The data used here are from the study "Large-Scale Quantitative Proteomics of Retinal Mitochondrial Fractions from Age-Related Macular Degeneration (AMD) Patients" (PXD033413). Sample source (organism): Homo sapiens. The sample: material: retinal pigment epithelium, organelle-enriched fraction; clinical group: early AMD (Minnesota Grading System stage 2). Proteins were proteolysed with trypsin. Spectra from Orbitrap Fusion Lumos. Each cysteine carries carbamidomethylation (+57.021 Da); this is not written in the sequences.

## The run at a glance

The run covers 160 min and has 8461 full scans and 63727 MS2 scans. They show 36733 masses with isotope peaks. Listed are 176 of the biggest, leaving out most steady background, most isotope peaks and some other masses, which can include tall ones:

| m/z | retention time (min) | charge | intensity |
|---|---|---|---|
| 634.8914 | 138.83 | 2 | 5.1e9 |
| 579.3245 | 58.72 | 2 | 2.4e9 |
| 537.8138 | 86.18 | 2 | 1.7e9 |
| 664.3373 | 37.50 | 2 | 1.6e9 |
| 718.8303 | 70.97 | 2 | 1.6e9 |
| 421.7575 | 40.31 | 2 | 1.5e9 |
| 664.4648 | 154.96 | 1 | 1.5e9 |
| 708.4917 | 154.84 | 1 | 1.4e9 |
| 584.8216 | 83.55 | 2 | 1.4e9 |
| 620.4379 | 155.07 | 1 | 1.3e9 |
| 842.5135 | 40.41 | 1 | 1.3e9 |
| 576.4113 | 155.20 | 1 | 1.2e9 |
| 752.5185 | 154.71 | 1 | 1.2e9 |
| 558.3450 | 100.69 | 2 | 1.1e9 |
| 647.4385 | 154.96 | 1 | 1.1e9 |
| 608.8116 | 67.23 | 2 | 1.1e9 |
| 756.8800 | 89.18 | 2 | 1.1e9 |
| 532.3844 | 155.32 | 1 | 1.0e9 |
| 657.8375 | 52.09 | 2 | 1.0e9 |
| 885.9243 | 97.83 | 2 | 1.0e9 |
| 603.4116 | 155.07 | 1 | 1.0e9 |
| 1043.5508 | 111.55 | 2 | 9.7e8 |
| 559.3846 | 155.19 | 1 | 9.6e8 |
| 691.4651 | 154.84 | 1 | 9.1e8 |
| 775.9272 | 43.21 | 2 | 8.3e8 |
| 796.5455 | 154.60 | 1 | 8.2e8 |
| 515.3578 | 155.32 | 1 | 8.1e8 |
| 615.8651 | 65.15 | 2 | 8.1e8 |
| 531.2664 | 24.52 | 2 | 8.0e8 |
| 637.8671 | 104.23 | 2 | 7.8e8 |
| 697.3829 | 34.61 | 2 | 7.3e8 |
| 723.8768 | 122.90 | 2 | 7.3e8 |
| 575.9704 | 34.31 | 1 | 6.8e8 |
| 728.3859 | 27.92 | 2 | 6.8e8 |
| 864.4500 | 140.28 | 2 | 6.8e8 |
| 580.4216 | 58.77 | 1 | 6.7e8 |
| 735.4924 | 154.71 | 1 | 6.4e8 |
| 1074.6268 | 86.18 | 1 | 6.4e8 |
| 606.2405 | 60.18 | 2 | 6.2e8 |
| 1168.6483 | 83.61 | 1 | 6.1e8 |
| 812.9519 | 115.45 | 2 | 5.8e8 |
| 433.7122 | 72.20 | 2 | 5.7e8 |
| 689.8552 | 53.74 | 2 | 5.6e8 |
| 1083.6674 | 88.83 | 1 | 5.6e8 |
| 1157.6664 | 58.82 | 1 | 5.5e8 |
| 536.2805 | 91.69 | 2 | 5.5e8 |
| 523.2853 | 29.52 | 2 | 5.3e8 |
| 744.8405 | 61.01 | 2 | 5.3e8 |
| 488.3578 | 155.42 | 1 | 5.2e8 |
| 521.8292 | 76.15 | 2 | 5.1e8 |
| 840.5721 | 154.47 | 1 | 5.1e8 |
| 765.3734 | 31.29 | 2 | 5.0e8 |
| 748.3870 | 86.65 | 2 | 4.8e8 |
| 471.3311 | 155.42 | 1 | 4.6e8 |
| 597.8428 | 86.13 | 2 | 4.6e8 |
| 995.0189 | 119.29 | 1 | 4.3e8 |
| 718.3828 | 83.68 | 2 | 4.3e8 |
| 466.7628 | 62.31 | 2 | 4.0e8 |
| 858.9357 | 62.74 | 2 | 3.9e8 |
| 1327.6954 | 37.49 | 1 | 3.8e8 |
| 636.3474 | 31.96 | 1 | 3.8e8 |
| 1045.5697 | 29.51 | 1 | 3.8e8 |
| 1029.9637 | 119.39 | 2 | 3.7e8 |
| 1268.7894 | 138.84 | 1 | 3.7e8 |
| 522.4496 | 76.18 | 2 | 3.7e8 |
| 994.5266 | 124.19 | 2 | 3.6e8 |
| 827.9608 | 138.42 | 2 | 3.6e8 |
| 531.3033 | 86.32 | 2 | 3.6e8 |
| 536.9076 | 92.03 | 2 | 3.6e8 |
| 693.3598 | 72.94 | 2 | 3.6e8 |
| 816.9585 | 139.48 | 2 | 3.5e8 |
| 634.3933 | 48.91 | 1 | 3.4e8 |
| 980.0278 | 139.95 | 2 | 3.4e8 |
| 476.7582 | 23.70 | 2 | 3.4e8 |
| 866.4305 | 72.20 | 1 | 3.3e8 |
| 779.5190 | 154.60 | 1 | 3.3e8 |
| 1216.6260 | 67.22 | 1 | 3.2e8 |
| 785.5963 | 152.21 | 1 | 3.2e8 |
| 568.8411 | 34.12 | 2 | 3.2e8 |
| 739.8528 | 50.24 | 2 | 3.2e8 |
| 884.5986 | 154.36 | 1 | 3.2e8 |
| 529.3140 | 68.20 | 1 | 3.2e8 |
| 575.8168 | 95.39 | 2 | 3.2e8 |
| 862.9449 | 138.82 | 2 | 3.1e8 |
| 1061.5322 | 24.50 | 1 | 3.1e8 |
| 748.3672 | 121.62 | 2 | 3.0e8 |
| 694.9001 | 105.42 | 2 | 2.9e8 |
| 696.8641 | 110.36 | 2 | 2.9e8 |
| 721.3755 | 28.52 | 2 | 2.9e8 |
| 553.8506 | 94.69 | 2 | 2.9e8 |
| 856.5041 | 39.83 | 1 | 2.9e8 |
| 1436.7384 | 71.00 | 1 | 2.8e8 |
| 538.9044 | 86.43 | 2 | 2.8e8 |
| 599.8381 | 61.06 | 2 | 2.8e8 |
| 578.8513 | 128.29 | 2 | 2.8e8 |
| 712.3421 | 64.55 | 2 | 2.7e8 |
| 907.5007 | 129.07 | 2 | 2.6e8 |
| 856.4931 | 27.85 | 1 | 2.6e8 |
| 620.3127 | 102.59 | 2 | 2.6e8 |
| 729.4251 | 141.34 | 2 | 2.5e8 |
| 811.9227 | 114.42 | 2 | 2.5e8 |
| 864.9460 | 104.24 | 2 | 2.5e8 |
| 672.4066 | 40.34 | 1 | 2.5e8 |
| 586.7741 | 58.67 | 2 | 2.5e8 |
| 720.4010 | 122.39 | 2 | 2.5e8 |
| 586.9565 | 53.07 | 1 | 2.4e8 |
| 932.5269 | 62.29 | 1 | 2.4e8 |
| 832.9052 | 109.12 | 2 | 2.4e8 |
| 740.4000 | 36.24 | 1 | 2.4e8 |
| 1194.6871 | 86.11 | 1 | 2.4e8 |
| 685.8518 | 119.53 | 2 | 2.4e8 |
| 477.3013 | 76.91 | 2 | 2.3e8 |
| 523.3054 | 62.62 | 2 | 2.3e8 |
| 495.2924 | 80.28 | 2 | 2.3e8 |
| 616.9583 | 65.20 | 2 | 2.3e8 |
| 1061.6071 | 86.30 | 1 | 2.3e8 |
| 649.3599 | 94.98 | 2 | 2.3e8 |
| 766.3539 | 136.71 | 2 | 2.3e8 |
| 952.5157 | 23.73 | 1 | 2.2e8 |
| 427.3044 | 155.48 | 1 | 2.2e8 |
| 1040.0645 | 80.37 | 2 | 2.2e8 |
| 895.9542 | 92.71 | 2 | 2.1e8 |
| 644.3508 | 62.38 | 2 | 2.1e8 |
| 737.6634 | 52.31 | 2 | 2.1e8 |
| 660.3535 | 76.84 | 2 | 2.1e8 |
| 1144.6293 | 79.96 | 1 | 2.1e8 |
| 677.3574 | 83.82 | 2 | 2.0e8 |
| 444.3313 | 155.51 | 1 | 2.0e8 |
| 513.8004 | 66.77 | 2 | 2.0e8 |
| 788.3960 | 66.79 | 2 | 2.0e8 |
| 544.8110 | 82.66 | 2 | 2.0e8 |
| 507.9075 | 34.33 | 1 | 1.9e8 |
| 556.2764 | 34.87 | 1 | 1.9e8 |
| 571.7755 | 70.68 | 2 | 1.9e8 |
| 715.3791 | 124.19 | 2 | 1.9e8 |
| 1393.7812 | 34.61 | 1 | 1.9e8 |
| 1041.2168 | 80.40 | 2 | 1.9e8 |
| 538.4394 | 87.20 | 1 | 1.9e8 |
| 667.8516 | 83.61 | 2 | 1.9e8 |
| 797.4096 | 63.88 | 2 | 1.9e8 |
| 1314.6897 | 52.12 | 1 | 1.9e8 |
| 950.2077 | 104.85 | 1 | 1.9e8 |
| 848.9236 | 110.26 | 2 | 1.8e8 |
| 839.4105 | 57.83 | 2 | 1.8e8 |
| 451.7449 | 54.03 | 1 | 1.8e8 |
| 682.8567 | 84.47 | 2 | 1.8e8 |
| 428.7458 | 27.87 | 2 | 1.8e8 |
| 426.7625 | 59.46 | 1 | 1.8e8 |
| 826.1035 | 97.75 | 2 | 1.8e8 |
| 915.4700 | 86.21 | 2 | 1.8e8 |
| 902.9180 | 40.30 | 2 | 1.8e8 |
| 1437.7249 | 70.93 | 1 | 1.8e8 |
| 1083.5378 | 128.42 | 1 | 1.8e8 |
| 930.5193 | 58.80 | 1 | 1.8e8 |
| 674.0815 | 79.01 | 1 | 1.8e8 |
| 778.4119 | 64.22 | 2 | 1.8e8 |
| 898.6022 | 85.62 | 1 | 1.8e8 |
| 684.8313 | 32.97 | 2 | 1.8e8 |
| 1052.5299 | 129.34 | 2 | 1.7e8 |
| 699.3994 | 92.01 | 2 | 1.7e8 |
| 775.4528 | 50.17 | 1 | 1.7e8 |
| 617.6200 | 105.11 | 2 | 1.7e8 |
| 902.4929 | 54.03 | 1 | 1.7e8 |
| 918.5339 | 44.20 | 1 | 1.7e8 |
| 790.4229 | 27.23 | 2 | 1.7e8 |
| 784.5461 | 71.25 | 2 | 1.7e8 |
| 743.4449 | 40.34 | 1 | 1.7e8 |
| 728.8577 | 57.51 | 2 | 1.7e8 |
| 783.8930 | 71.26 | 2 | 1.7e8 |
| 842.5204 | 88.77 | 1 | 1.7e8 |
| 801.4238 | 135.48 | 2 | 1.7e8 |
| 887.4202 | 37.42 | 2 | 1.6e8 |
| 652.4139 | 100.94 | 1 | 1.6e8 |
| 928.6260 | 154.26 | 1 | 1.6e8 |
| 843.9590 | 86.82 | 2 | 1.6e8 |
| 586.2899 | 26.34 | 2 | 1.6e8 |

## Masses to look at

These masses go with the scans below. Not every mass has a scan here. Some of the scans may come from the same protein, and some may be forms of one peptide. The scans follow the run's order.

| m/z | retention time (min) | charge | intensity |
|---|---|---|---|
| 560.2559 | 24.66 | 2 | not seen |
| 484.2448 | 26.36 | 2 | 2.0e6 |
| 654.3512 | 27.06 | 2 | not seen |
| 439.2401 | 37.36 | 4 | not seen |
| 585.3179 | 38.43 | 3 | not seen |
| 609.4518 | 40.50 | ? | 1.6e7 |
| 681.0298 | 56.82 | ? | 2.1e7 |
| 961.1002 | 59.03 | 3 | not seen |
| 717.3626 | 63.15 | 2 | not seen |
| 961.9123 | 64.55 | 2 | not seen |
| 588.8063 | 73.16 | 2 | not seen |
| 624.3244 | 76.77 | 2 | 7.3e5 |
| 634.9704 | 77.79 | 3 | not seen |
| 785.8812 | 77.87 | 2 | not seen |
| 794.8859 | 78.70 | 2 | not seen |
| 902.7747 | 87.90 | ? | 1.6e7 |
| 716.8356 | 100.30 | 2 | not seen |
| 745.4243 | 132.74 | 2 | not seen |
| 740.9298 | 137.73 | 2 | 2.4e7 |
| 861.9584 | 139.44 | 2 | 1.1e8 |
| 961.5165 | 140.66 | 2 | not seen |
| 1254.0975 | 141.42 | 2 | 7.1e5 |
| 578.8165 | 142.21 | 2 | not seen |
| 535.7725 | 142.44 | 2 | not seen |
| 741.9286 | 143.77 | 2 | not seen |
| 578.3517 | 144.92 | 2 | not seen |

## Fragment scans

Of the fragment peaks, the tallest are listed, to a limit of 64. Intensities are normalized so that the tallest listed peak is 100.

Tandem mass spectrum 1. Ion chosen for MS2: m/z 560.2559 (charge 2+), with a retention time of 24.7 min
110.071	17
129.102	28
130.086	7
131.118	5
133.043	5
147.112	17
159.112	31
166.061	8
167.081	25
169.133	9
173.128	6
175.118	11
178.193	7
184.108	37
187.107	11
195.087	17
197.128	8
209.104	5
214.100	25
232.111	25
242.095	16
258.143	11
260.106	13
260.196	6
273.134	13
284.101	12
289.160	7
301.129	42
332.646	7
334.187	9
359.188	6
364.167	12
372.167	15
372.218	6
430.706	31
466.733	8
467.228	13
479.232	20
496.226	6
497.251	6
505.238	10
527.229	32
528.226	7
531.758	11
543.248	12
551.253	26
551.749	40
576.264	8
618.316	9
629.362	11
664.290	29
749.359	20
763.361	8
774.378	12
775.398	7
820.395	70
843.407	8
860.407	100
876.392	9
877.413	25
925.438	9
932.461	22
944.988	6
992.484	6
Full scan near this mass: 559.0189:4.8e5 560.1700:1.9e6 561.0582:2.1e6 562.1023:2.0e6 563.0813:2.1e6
Annotated peaks:
110.07: immonium H
129.10: y1-H2O
130.09: y1-NH3
133.04: immonium C(cam)
147.11: y1
232.11: a2
242.10: b2-H2O
260.11: b2
332.65: y5++
334.19: internal PVH
364.17: y3
430.71: y7++
496.23: y8++
497.25: internal PVHY
527.23: y4
551.25: parent-H2O++
551.75: parent-NH3++
576.26: b5-NH3
664.29: y5
763.36: y6
860.41: y7
Leading candidate: QMPVHYGCK 99%
Protein: 2-oxoisovalerate dehydrogenase subunit alpha, mitochondrial (BCKDHA, P12694)
Likely co-fragmented peptide: YHAMISENR (2+), giving y1 175.12, y2 289.16, b2 301.13, b3 372.17, y4 505.24, y5 618.32, y6 749.36, y7 820.40

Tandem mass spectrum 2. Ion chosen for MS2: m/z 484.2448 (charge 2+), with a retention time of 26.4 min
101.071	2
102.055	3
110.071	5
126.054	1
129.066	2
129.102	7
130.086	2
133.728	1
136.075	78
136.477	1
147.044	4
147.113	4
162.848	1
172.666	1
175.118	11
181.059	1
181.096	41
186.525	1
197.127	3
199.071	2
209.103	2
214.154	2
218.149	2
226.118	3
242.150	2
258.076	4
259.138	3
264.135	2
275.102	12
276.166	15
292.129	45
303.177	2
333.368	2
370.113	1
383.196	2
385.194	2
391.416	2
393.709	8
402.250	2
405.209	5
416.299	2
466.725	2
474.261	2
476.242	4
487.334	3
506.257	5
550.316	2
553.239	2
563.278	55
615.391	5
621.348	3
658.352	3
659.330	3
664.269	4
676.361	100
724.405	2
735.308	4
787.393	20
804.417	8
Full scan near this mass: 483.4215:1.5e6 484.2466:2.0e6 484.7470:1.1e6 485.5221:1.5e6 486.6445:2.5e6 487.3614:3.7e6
Annotated peaks:
101.07: immonium Q
102.06: immonium E
136.08: immonium Y
175.12: y1
214.15: internal QI-CO
242.15: internal QI
259.14: y2-NH3
264.14: a2
275.10: b2-NH3
276.17: y2
292.13: b2
393.71: y7-H2O++
405.21: b3
506.26: y4
563.28: b5
658.35: y6-H2O
659.33: y6-NH3
676.36: y6
787.39: y7-NH3
804.42: y7
Leading candidate: YQIGTETR 99%
Protein: Prenylcysteine oxidase 1 (PCYOX1, Q9UHG3)

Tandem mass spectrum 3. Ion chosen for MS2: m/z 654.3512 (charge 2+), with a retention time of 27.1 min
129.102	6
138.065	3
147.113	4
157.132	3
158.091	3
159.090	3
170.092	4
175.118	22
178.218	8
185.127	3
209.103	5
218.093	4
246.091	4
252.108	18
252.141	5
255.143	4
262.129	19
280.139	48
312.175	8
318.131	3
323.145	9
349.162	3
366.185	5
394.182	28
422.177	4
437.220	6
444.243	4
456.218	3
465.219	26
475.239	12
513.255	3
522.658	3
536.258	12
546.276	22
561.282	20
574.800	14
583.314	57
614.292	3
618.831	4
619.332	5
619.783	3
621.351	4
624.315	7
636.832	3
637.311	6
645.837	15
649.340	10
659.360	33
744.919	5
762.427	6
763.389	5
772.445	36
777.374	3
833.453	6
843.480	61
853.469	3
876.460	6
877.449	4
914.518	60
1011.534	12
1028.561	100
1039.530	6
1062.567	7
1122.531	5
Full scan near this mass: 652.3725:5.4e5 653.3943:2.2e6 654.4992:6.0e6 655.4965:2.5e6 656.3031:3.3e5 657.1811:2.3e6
Annotated peaks:
157.13: internal AL-CO
158.09: y1-NH3
175.12: y1
185.13: internal AL
209.10: internal AH
252.11: internal HN
262.13: b3-H2O
280.14: b3
312.18: y2
323.15: internal AHN
366.19: a4
394.18: b4
465.22: b5
475.24: y3
536.26: b6
546.28: y4
574.80: y10-NH3++
583.31: y10++
618.83: y11++
619.33: y11++ isotope
645.84: parent-NH3++
649.34: b7
659.36: y5
762.43: b8
772.45: y6
833.45: b9
843.48: y7
914.52: y8
1011.53: y9-NH3
1028.56: y9
Leading candidate: AAHNAALLAYHR 99%
Protein: Prenylcysteine oxidase 1 (PCYOX1, Q9UHG3)

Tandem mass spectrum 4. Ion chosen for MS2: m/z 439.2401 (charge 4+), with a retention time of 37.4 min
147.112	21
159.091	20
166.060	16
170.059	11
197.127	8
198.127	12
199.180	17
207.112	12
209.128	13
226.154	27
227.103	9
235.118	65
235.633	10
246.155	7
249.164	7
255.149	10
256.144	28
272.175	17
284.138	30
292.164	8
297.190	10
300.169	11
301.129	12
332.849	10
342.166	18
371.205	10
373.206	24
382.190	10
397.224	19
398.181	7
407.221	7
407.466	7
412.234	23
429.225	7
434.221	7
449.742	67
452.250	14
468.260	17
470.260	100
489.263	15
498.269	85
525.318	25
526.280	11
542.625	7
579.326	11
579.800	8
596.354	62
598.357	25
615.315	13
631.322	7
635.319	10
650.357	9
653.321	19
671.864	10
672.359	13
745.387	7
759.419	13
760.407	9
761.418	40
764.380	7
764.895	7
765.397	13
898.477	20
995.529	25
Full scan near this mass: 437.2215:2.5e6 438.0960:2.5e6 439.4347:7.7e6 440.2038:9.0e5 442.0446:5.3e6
Annotated peaks:
147.11: y1
159.09: immonium W
209.13: b2-NH3
226.15: b2
227.10: internal PE
235.12: internal PH
235.63: y4++
256.14: internal PW-CO
284.14: internal PW
292.16: internal YK
300.17: y7+++
301.13: internal HY
371.21: b6-H2O++
373.21: y3
397.22: internal PWL
398.18: internal YPH
412.23: b3
429.23: internal HYK
449.74: y7++
452.25: y4-H2O
468.26: internal PWLA
470.26: y4
489.26: y8-H2O++
498.27: y8++
525.32: b4
526.28: internal PHYK
542.63: y13+++
579.33: b5-NH3
579.80: y9++
596.35: b5
598.36: y5
615.32: y10++
631.32: internal PWLAY
671.86: y11++
672.36: y11++ isotope
759.42: b6
761.42: y6
764.90: y12++
898.48: y7
995.53: y8
Leading candidate: KPWLAYPHYKPPEK 99%
Protein: Prenylcysteine oxidase 1 (PCYOX1, Q9UHG3)

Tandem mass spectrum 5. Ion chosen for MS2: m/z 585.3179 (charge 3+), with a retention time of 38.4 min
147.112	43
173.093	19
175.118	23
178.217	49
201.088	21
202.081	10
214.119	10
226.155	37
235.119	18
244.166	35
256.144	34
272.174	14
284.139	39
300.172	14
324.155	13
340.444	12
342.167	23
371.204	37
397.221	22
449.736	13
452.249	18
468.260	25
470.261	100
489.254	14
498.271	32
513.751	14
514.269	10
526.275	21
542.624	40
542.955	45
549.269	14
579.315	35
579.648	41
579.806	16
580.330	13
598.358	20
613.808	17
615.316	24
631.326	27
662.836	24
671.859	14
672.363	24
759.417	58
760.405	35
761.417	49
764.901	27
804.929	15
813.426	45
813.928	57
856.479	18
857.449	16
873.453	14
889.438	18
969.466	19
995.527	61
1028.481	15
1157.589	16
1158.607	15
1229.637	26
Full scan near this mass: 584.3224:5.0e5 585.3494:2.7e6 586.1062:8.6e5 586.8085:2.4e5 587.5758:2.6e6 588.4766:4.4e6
The same neutral mass as scan 4, at another charge. Shared peaks include scan 4's y7++, y8, y8++, y9++, y10++, y11++, y12++ and y13+++.
Annotated peaks:
147.11: y1
226.16: b2
235.12: internal PH
256.14: internal PW-CO
272.17: internal WL-CO
284.14: internal PW
300.17: internal WL
324.16: internal PPE
371.20: b6-H2O++
397.22: internal PWL
449.74: y7++
452.25: y4-H2O
468.26: internal PWLA
470.26: y4
489.25: y8-H2O++
498.27: y8++
526.28: internal PHYK
542.62: y13+++
542.96: y13+++ isotope
579.32: parent-H2O+++
579.65: parent-NH3+++
579.81: y9++
598.36: y5
615.32: y10++
631.33: internal PWLAY
671.86: y11++
759.42: b6
761.42: y6
764.90: y12++
804.93: y13-NH3++
813.43: y13++
813.93: y13++ isotope
856.48: b7
995.53: y8
1158.61: y9
1229.64: y10
Leading candidate: KPWLAYPHYKPPEK 99%
Protein: Prenylcysteine oxidase 1 (PCYOX1, Q9UHG3)

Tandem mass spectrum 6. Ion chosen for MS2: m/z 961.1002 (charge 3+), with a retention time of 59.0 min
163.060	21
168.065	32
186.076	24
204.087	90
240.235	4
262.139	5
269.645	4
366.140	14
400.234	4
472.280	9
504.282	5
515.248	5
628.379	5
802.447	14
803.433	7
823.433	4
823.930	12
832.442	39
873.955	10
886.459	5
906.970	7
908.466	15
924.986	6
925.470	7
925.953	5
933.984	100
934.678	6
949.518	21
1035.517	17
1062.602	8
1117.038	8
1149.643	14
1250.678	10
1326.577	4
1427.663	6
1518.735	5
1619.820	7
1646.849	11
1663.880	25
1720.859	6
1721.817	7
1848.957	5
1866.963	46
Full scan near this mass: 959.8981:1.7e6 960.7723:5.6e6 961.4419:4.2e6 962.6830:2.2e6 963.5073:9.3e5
Annotated peaks:
168.07: oxonium HexNAc-2H2O
186.08: oxonium HexNAc-H2O
204.09: oxonium HexNAc
262.14: y2
366.14: oxonium HexHexNAc
472.28: y4
515.25: b5
628.38: y5
802.45: y7
832.44: Y0++
933.98: Y1++
949.52: y8
1035.52: Y2++
1062.60: y9
1149.64: y10
1250.68: y11
1663.88: Y0
1866.96: Y1
Leading candidate: GELN[Glycan:HexNAc2Hex5]TSIFSSRPIDK with an M+1 precursor 90%
Protein: Prenylcysteine oxidase 1 (PCYOX1, Q9UHG3)

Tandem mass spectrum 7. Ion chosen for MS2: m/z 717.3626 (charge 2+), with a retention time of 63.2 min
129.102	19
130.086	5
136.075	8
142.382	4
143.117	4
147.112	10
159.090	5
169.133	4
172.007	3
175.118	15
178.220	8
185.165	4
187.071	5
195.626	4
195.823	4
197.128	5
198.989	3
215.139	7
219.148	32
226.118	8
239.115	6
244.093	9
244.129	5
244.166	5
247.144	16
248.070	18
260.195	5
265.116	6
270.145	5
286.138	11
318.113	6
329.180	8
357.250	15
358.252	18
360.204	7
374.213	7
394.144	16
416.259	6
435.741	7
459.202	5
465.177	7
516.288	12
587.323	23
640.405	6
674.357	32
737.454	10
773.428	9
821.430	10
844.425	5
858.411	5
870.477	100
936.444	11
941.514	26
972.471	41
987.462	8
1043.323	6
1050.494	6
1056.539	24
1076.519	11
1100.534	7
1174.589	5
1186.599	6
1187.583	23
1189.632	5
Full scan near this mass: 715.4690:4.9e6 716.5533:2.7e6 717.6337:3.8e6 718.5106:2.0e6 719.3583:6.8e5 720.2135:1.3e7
Annotated peaks:
169.13: internal PV-CO
175.12: y1
187.07: internal DA
197.13: internal PV
219.15: a2
226.12: internal VSG-H2O
244.13: internal VSG
247.14: b2
318.11: internal MDA
374.21: y4
394.14: internal FMD
435.74: y10++
465.18: internal FMDA
587.32: y7
674.36: y8
773.43: y9
870.48: y10
941.51: y11
1056.54: y12
1187.58: y13
Leading candidate: VFMDAPVSGGVGAAR 99%
Protein: 3-hydroxyisobutyrate dehydrogenase, mitochondrial (HIBADH, P31937)

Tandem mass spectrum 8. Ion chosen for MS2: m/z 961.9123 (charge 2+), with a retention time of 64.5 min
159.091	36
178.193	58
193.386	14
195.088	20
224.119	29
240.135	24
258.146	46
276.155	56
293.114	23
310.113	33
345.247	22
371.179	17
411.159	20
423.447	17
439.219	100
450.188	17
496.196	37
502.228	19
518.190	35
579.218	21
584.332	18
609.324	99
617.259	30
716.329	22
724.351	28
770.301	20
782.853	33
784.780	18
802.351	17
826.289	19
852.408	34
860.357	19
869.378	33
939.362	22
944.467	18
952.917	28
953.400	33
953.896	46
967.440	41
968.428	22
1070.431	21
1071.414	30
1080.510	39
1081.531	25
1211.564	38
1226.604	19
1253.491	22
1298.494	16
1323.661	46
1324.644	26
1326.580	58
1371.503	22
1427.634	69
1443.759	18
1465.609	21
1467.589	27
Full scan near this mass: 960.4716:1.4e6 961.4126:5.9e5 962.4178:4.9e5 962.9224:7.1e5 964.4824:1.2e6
Annotated peaks:
159.09: immonium W
195.09: internal GH
258.15: y2-H2O
276.16: y2
293.11: internal YE
310.11: internal N[Deamidated]GH
411.16: internal N[Deamidated]GHT
439.22: y3
496.20: b4
609.32: y5
724.35: y6
782.85: y13++
802.35: y14-H2O++
826.29: b7-NH3
852.41: y7
860.36: y15-NH3++
939.36: b8-NH3
952.92: parent-H2O++
953.40: parent-NH3++
953.90: parent-NH3++ isotope
967.44: y8
1071.41: b9
1080.51: y9
1211.56: y10
1326.58: y11
1371.50: b12
1427.63: y12
1467.59: b13-NH3
Leading candidate: WN[Deamidated]GHTDMIDQDGLYEK 95%
Protein: Prenylcysteine oxidase 1 (PCYOX1, Q9UHG3)

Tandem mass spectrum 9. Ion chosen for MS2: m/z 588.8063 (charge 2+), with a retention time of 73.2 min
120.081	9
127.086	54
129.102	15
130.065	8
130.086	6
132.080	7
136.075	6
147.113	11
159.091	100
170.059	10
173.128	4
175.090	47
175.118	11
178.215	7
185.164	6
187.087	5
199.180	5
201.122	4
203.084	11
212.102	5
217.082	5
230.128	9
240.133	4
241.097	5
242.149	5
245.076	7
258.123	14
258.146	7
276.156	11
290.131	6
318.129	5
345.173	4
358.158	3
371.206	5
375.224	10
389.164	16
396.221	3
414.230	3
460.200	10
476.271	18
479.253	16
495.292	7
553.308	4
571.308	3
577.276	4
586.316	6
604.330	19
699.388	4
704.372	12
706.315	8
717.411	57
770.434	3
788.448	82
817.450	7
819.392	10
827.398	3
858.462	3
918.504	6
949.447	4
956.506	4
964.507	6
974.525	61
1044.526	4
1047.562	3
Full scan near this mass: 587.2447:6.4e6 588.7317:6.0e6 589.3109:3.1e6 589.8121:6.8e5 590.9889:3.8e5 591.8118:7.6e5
Annotated peaks:
129.10: y1-H2O
130.09: y1-NH3
147.11: y1
159.09: immonium W
173.13: internal TV-CO
175.09: a2
201.12: internal TV
203.08: b2
230.13: internal WA-CO
242.15: internal LQ
258.12: internal WA
258.15: y2-H2O
276.16: y2
290.13: internal MW-CO
318.13: internal MW
371.21: internal WAL
375.22: y3
389.16: b3
460.20: b4
476.27: y4
479.25: y8-NH3++
586.32: y5-H2O
604.33: y5
717.41: y6
770.43: y7-H2O
788.45: y7
974.53: y8
Leading candidate: AMWALQTVEK 99%
Protein: Transmembrane protein 205 (TMEM205, Q6UW68)

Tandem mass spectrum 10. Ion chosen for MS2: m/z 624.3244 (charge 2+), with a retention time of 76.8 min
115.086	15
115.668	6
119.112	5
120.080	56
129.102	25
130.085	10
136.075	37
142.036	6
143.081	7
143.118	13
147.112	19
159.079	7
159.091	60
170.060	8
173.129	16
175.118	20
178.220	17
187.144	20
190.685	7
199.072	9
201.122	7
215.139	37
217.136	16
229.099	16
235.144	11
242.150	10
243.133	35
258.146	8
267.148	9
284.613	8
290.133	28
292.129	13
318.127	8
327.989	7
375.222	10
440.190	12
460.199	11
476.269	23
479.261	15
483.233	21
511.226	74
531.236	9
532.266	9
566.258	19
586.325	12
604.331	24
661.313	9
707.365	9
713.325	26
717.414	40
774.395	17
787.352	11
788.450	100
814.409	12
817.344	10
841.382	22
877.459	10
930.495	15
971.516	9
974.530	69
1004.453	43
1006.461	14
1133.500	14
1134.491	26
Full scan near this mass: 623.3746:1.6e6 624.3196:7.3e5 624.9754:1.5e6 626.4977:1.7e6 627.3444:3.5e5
Against scan 9, the neutral mass is about 71.04 Da heavier. Shared peaks include that scan's y1, y3, y4, y5, y6, y7 and y8. Moved by the same mass: scan 9's b3 to 460.20 (b4 here), b4 to 531.24 (b5 here).
Annotated peaks:
115.09: a2
129.10: y1-H2O
130.09: y1-NH3
143.08: b2
147.11: y1
159.09: immonium W
258.15: y2-H2O
375.22: y3
460.20: b4
476.27: y4
531.24: b5
604.33: y5
717.41: y6
788.45: y7
974.53: y8
Leading candidate: AAMWALQTVEK 99%
Protein: Transmembrane protein 205 (TMEM205, Q6UW68)

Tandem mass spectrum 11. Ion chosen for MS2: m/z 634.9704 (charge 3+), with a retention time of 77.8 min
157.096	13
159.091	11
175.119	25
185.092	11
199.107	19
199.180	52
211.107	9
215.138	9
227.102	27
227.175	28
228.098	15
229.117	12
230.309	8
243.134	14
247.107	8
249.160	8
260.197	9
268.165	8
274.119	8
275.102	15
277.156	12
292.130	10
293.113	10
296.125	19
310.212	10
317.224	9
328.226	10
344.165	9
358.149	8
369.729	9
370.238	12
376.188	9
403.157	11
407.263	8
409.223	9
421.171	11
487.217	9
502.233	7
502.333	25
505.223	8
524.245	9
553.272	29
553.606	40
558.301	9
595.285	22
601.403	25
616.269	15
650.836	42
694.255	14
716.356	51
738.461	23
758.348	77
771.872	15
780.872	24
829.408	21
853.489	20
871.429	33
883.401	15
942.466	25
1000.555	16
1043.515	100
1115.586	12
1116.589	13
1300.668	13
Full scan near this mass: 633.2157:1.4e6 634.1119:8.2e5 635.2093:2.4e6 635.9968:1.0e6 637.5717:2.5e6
Annotated peaks:
175.12: y1
228.10: b3-H2O
310.21: internal TLL-H2O
328.23: internal TLL
369.73: y6++
502.33: y4
553.27: y14+++
553.61: y14+++ isotope
558.30: y9++
601.40: y5
650.84: y11++
716.36: y12++
738.46: y6
771.87: y13-H2O++
780.87: y13++
829.41: y14++
853.49: y7
1000.56: y8
1115.59: y9
1116.59: y9 isotope
1300.67: y11
Leading candidate: ASSPEMGQDFDHVTLLR 99%
Protein: Spectrin beta chain, erythrocytic (SPTB, P11277)

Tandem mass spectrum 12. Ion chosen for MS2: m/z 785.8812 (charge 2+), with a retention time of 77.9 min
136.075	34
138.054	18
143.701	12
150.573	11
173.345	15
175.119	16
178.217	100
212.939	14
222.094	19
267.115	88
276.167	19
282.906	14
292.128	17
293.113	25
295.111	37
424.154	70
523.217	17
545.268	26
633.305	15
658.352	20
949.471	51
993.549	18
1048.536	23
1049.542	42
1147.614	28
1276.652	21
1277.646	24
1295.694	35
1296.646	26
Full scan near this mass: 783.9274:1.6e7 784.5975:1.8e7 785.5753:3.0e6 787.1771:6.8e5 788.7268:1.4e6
Annotated peaks:
136.08: immonium Y
175.12: y1
267.12: a2
276.17: y2
292.13: internal YQ
293.11: internal YE
295.11: b2
424.15: b3
523.22: b4
545.27: y5
658.35: y6
949.47: y8
1048.54: y9
1147.61: y10
1276.65: y11
1277.65: y11 isotope
Leading candidate: MYEVVYQIGT[Dehydrated]ETR 55%; else MYEVVYQIGTE[Dehydrated]TR 30%; else MYEVVYQIGTET[Dehydrated]R 5%
Protein: Prenylcysteine oxidase 1 (PCYOX1, Q9UHG3)

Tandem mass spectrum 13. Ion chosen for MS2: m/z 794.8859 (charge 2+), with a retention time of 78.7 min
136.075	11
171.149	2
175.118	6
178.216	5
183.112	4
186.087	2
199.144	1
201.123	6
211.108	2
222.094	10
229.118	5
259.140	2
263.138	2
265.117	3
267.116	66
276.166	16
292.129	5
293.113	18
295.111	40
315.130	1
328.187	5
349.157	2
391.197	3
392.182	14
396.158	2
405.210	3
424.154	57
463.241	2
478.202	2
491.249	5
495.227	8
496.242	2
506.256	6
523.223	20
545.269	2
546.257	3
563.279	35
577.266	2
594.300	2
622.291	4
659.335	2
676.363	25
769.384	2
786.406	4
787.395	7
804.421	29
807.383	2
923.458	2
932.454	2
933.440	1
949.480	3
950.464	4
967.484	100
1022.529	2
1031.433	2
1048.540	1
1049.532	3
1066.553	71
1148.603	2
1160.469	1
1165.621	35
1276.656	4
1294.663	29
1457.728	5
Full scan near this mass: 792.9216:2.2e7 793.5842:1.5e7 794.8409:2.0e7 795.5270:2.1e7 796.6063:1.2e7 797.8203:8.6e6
Relative to scan 2, this peptide measures about 621.28 Da heavier. Recurring here: that scan's y1, y2, y4, y6 and y7.
Annotated peaks:
136.08: immonium Y
171.15: internal VV-CO
175.12: y1
199.14: internal VV
201.12: internal EV-CO
211.11: internal EV-H2O
229.12: internal EV
259.14: y2-NH3
263.14: internal VY
265.12: internal YE-CO
267.12: a2
276.17: y2
292.13: internal YQ
293.11: internal YE
295.11: b2
328.19: internal EVV
391.20: internal VYQ
392.18: internal YEV
396.16: a3
405.21: y3
424.15: b3
491.25: internal YEVV
495.23: a4
506.26: y4
523.22: b4
545.27: y5-H2O
546.26: y5-NH3
563.28: y5
594.30: a5
622.29: b5
659.34: y6-NH3
676.36: y6
786.41: y7-H2O
787.40: y7-NH3
804.42: y7
949.48: y8-H2O
950.46: y8-NH3
967.48: y8
1048.54: y9-H2O
1049.53: y9-NH3
1066.55: y9
1148.60: y10-NH3
1165.62: y10
1276.66: y11-H2O
1294.66: y11
1457.73: y12
Leading candidate: MYEVVYQIGTETR 99%
Protein: Prenylcysteine oxidase 1 (PCYOX1, Q9UHG3)

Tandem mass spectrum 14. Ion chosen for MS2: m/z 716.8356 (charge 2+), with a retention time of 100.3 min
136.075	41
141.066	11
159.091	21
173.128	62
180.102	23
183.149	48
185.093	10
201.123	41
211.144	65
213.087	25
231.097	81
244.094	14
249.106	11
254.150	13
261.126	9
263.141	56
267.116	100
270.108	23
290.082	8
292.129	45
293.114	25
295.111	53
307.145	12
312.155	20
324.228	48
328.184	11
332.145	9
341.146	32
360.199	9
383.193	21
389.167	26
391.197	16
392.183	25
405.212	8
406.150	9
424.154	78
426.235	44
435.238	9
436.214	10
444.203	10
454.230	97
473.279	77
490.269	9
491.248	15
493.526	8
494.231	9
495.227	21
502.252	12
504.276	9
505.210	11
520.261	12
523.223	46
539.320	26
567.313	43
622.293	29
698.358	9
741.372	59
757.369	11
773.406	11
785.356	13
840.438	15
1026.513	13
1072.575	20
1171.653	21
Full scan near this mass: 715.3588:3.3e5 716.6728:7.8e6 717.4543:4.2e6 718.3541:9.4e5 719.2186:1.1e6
Compared with scan 13, the neutral mass is about 156.10 Da lighter. Recurring here: scan 13's b2, b3, b4 and b5. Shifted by that mass: that scan's y3 to 249.11 (y2 here), y6 to 520.26 (y5 here).
Annotated peaks:
136.08: immonium Y
231.10: y2-H2O
249.11: y2
267.12: a2
295.11: b2
328.18: internal EVV
332.15: y3-H2O
389.17: y4-H2O
391.20: internal VYQ
392.18: internal YEV
405.21: internal YQI
424.15: b3
490.27: internal VVYQ
491.25: internal YEVV
495.23: a4
502.25: y5-H2O
505.21: b4-H2O
520.26: y5
523.22: b4
622.29: b5
785.36: b6
Leading candidate: MYEVVYQIGTET 99%
Protein: Prenylcysteine oxidase 1 (PCYOX1, Q9UHG3)

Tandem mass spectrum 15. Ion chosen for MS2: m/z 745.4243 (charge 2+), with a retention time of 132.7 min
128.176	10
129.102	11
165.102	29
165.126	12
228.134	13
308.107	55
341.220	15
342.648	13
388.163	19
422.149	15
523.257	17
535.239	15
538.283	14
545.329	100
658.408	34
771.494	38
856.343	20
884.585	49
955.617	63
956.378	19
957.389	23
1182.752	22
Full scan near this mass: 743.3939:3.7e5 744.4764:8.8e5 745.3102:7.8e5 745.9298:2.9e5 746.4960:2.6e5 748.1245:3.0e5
Annotated peaks:
129.10: y1-H2O
228.13: internal NL
308.11: b2
388.16: internal CNL
422.15: b3
535.24: b4
545.33: y5
658.41: y6
771.49: y7
884.59: y8
955.62: y9
1182.75: y11
Leading candidate: FCNLALLLPTVTK 99%
Protein: Regulator of microtubule dynamics protein 2 (RMDN2, Q96LZ7)

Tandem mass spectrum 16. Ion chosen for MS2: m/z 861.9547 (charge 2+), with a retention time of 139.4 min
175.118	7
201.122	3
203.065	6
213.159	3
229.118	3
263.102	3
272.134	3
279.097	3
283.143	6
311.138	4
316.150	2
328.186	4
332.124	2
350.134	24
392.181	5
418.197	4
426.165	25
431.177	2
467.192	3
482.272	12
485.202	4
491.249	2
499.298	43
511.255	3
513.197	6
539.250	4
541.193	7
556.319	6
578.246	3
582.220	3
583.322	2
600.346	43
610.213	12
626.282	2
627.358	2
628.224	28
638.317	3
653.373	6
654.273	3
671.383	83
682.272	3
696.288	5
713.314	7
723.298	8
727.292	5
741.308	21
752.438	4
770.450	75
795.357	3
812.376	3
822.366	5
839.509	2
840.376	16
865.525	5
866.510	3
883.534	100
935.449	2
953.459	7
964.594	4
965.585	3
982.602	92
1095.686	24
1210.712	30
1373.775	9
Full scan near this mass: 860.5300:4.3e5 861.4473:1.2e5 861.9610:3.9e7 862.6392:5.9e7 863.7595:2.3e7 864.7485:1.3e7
Annotated peaks:
175.12: y1
201.12: internal DI-CO
203.07: b2
213.16: internal IV
229.12: internal DI
263.10: internal DF
272.13: y2-NH3
279.10: internal YD
283.14: internal FY-CO
311.14: internal FY
328.19: internal DIV
332.12: b3-H2O
350.13: b3
392.18: internal YDI
426.17: internal DFY
482.27: y4-NH3
485.20: a4
491.25: internal YDIV
499.30: y4
513.20: b4
539.25: internal FYDI
541.19: internal DFYD
583.32: y5-NH3
600.35: y5
610.21: b5-H2O
628.22: b5
653.37: y6-H2O
671.38: y6
713.31: a6
723.30: b6-H2O
741.31: b6
752.44: y7-H2O
770.45: y7
812.38: a7
822.37: b7-H2O
840.38: b7
865.53: y8-H2O
866.51: y8-NH3
883.53: y8
935.45: b8-H2O
953.46: b8
964.59: y9-H2O
965.59: y9-NH3
982.60: y9
1095.69: y10
1210.71: y11
1373.78: y12
Leading candidate: SDFYDIVLVATPLNR 99%
Protein: Prenylcysteine oxidase 1 (PCYOX1, Q9UHG3)

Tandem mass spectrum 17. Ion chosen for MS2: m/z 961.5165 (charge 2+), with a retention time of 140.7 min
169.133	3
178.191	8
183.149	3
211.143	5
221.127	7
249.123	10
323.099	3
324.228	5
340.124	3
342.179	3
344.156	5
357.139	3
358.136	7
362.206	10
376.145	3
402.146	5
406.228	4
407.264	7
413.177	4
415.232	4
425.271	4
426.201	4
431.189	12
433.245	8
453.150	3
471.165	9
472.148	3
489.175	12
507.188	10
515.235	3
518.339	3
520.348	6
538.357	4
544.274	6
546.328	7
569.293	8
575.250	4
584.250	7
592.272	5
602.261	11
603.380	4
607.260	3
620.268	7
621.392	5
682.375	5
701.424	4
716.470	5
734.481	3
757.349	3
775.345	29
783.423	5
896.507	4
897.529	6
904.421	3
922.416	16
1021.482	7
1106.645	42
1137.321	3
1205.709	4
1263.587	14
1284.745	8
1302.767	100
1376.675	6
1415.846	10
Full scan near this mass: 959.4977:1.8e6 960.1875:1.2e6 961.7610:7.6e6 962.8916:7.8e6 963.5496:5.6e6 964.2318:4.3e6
Annotated peaks:
183.15: internal LP-CO
211.14: internal LP
324.23: internal PLL
358.14: b5-H2O
376.15: b5
406.23: y4
407.26: internal LPVP
489.18: b6-H2O
507.19: b6
520.35: internal PVPLL
538.36: internal PLLTI
569.29: y5
592.27: a7
602.26: b7-H2O
620.27: b7
621.39: internal PVPLLT
682.38: y6
701.42: internal PLLTIY
783.42: y7
896.51: y8
1106.65: y10
1205.71: y11
1284.75: y12-H2O
1302.77: y12
1415.85: y13
Leading candidate: SSGSGMLPVPLLTIYSATK 99%
Protein: Very-long-chain 3-oxoacyl-CoA reductase (HSD17B12, Q53GQ0)

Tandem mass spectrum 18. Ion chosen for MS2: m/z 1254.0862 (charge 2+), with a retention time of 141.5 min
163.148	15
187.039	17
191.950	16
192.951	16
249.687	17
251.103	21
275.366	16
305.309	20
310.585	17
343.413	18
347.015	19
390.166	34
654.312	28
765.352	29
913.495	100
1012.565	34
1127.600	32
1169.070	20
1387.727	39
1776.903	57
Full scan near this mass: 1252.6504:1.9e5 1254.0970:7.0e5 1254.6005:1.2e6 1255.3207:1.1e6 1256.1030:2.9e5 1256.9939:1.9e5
Annotated peaks:
251.10: internal SY
390.17: internal EYP
654.31: internal PDLDNV
913.50: y8
1012.57: y9
1127.60: y10
1776.90: y15
Leading candidate: GMSYEYPEYFLDVPDLDNVIK 90%
Protein: Very-long-chain 3-oxoacyl-CoA reductase (HSD17B12, Q53GQ0)

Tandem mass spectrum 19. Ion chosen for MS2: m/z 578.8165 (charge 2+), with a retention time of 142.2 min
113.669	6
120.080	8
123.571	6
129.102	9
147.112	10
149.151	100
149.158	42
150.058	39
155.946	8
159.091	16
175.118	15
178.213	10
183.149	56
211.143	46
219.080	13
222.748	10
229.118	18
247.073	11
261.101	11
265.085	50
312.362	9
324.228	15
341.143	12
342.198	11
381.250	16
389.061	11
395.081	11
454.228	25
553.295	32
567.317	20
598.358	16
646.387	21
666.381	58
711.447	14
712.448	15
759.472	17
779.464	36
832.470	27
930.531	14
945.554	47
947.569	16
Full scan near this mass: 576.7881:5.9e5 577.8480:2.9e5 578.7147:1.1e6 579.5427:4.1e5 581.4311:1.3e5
Annotated peaks:
150.06: y1
183.15: a2
211.14: b2
247.07: y2-H2O
265.09: y2
341.14: internal PDQ
454.23: b4
553.30: internal PDQLV
567.32: b5
666.38: b6
779.46: b7
Leading candidate: IPDQLVILDM 99%
Protein: Transmembrane emp24 domain-containing protein 10 (TMED10, P49755)

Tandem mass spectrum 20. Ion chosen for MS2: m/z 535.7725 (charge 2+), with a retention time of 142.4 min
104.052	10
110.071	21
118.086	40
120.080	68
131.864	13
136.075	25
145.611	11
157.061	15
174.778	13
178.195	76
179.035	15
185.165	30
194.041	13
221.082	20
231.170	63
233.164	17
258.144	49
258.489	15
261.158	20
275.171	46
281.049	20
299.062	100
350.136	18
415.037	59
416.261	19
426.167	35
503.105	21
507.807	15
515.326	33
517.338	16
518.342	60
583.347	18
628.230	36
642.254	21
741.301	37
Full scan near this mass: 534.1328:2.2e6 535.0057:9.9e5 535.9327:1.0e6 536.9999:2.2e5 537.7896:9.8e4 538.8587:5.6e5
Compared with scan 16, this peptide measures about 652.36 Da lighter. The peaks in common include that scan's b3, b5 and b6. Moved by the same mass: scan 16's y7 to 118.09 (y1 here), y8 to 231.17 (y2 here).
Annotated peaks:
118.09: y1
120.08: immonium F
136.08: immonium Y
231.17: y2
350.14: b3
426.17: internal DFY
628.23: b5
741.30: b6
Leading candidate: SDFYDIVLV 99%
Protein: Prenylcysteine oxidase 1 (PCYOX1, Q9UHG3)

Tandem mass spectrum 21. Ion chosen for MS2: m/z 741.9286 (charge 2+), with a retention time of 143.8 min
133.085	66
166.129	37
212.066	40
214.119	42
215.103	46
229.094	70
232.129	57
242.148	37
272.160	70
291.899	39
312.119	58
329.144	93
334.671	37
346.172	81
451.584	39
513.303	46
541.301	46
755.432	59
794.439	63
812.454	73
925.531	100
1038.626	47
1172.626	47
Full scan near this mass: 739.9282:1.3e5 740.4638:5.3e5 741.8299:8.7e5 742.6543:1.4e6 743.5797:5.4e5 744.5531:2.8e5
Annotated peaks:
214.12: y2-H2O
215.10: y2-NH3
229.09: internal NN
232.13: y2
242.15: internal GLA
272.16: b3
329.14: y3-NH3
346.17: y3
513.30: b6
541.30: y5-NH3
755.43: b8
794.44: b9-H2O
812.45: b9
925.53: b10
1038.63: b11
Leading candidate: TGLAGLEIGILVNNV 99%
Protein: Very-long-chain 3-oxoacyl-CoA reductase (HSD17B12, Q53GQ0)

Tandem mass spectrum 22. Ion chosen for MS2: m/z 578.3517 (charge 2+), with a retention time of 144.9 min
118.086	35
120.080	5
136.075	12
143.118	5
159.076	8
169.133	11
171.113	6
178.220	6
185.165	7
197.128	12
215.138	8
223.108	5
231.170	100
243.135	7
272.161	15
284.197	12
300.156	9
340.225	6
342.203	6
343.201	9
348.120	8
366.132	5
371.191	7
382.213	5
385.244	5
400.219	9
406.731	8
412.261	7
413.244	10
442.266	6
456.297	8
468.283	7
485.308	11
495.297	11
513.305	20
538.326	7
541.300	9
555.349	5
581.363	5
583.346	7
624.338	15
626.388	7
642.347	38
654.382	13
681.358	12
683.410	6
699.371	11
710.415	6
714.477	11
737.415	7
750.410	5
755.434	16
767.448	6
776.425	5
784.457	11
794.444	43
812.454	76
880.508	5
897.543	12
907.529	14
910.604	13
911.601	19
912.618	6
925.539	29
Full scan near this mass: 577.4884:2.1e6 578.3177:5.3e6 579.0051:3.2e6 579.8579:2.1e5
Compared with scan 21, the neutral mass is about 327.15 Da lighter. The peaks in common include that scan's b3, b6, b8, b9 and b10.
Annotated peaks:
118.09: y1
143.12: internal GL-CO
159.08: b2
171.11: internal GL
215.14: internal LE-CO
231.17: y2
243.14: internal LE
272.16: b3
284.20: internal IGI
300.16: internal GLE
343.20: b4
371.19: internal AGLE
382.21: b5-H2O
400.22: b5
413.24: internal GLEI
485.31: a6
495.30: b6-H2O
513.31: b6
624.34: b7-H2O
642.35: b7
737.42: b8-H2O
755.43: b8
784.46: a9
794.44: b9-H2O
812.45: b9
897.54: a10
907.53: b10-H2O
925.54: b10
Leading candidate: TGLAGLEIGILV 99%
Protein: Very-long-chain 3-oxoacyl-CoA reductase (HSD17B12, Q53GQ0)

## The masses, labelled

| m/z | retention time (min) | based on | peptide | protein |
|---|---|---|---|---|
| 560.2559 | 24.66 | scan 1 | QMPVHYGCK | BCKDHA |
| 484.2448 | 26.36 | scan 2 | YQIGTETR | PCYOX1 |
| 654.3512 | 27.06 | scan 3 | AAHNAALLAYHR | PCYOX1 |
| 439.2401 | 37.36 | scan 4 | KPWLAYPHYKPPEK | PCYOX1 |
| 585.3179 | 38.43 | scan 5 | KPWLAYPHYKPPEK | PCYOX1 |
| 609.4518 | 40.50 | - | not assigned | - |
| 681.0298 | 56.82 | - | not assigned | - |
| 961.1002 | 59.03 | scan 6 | GELN[Glycan:HexNAc2Hex5]TSIFSSRPIDK with an M+1 precursor | PCYOX1 |
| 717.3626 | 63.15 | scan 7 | VFMDAPVSGGVGAAR | HIBADH |
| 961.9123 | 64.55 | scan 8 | WN[Deamidated]GHTDMIDQDGLYEK | PCYOX1 |
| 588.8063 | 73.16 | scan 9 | AMWALQTVEK | TMEM205 |
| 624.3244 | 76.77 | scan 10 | AAMWALQTVEK | TMEM205 |
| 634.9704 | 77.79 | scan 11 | ASSPEMGQDFDHVTLLR | SPTB |
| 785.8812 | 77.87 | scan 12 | MYEVVYQIGT[Dehydrated]ETR (site uncertain) | PCYOX1 |
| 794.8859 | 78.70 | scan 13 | MYEVVYQIGTETR | PCYOX1 |
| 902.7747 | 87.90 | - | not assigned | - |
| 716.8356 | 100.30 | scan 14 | MYEVVYQIGTET | PCYOX1 |
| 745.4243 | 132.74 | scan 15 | FCNLALLLPTVTK | RMDN2 |
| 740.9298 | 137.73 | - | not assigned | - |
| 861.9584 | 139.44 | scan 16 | SDFYDIVLVATPLNR | PCYOX1 |
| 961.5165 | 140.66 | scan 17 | SSGSGMLPVPLLTIYSATK | HSD17B12 |
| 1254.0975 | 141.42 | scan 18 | GMSYEYPEYFLDVPDLDNVIK | HSD17B12 |
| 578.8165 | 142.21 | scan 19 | IPDQLVILDM | TMED10 |
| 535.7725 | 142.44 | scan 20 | SDFYDIVLV | PCYOX1 |
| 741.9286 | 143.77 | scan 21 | TGLAGLEIGILVNNV | HSD17B12 |
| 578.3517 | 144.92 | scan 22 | TGLAGLEIGILV | HSD17B12 |

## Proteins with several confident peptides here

- Scans 2, 3, 4, 5, 6, 8, 12, 13, 14, 16 and 20: 9 peptides of Prenylcysteine oxidase 1 (PCYOX1, Q9UHG3). These scans cover residues 292-319, 350-364, 431-444 and 473-500 of its 505 residues.
- Scans 9 and 10: 2 peptides of Transmembrane protein 205 (TMEM205, Q6UW68). These scans cover residues 112-122 of its 189 residues.
- Scans 17, 18, 21 and 22: 4 peptides of Very-long-chain 3-oxoacyl-CoA reductase (HSD17B12, Q53GQ0). These scans cover residues 120-155 and 188-206 of its 312 residues.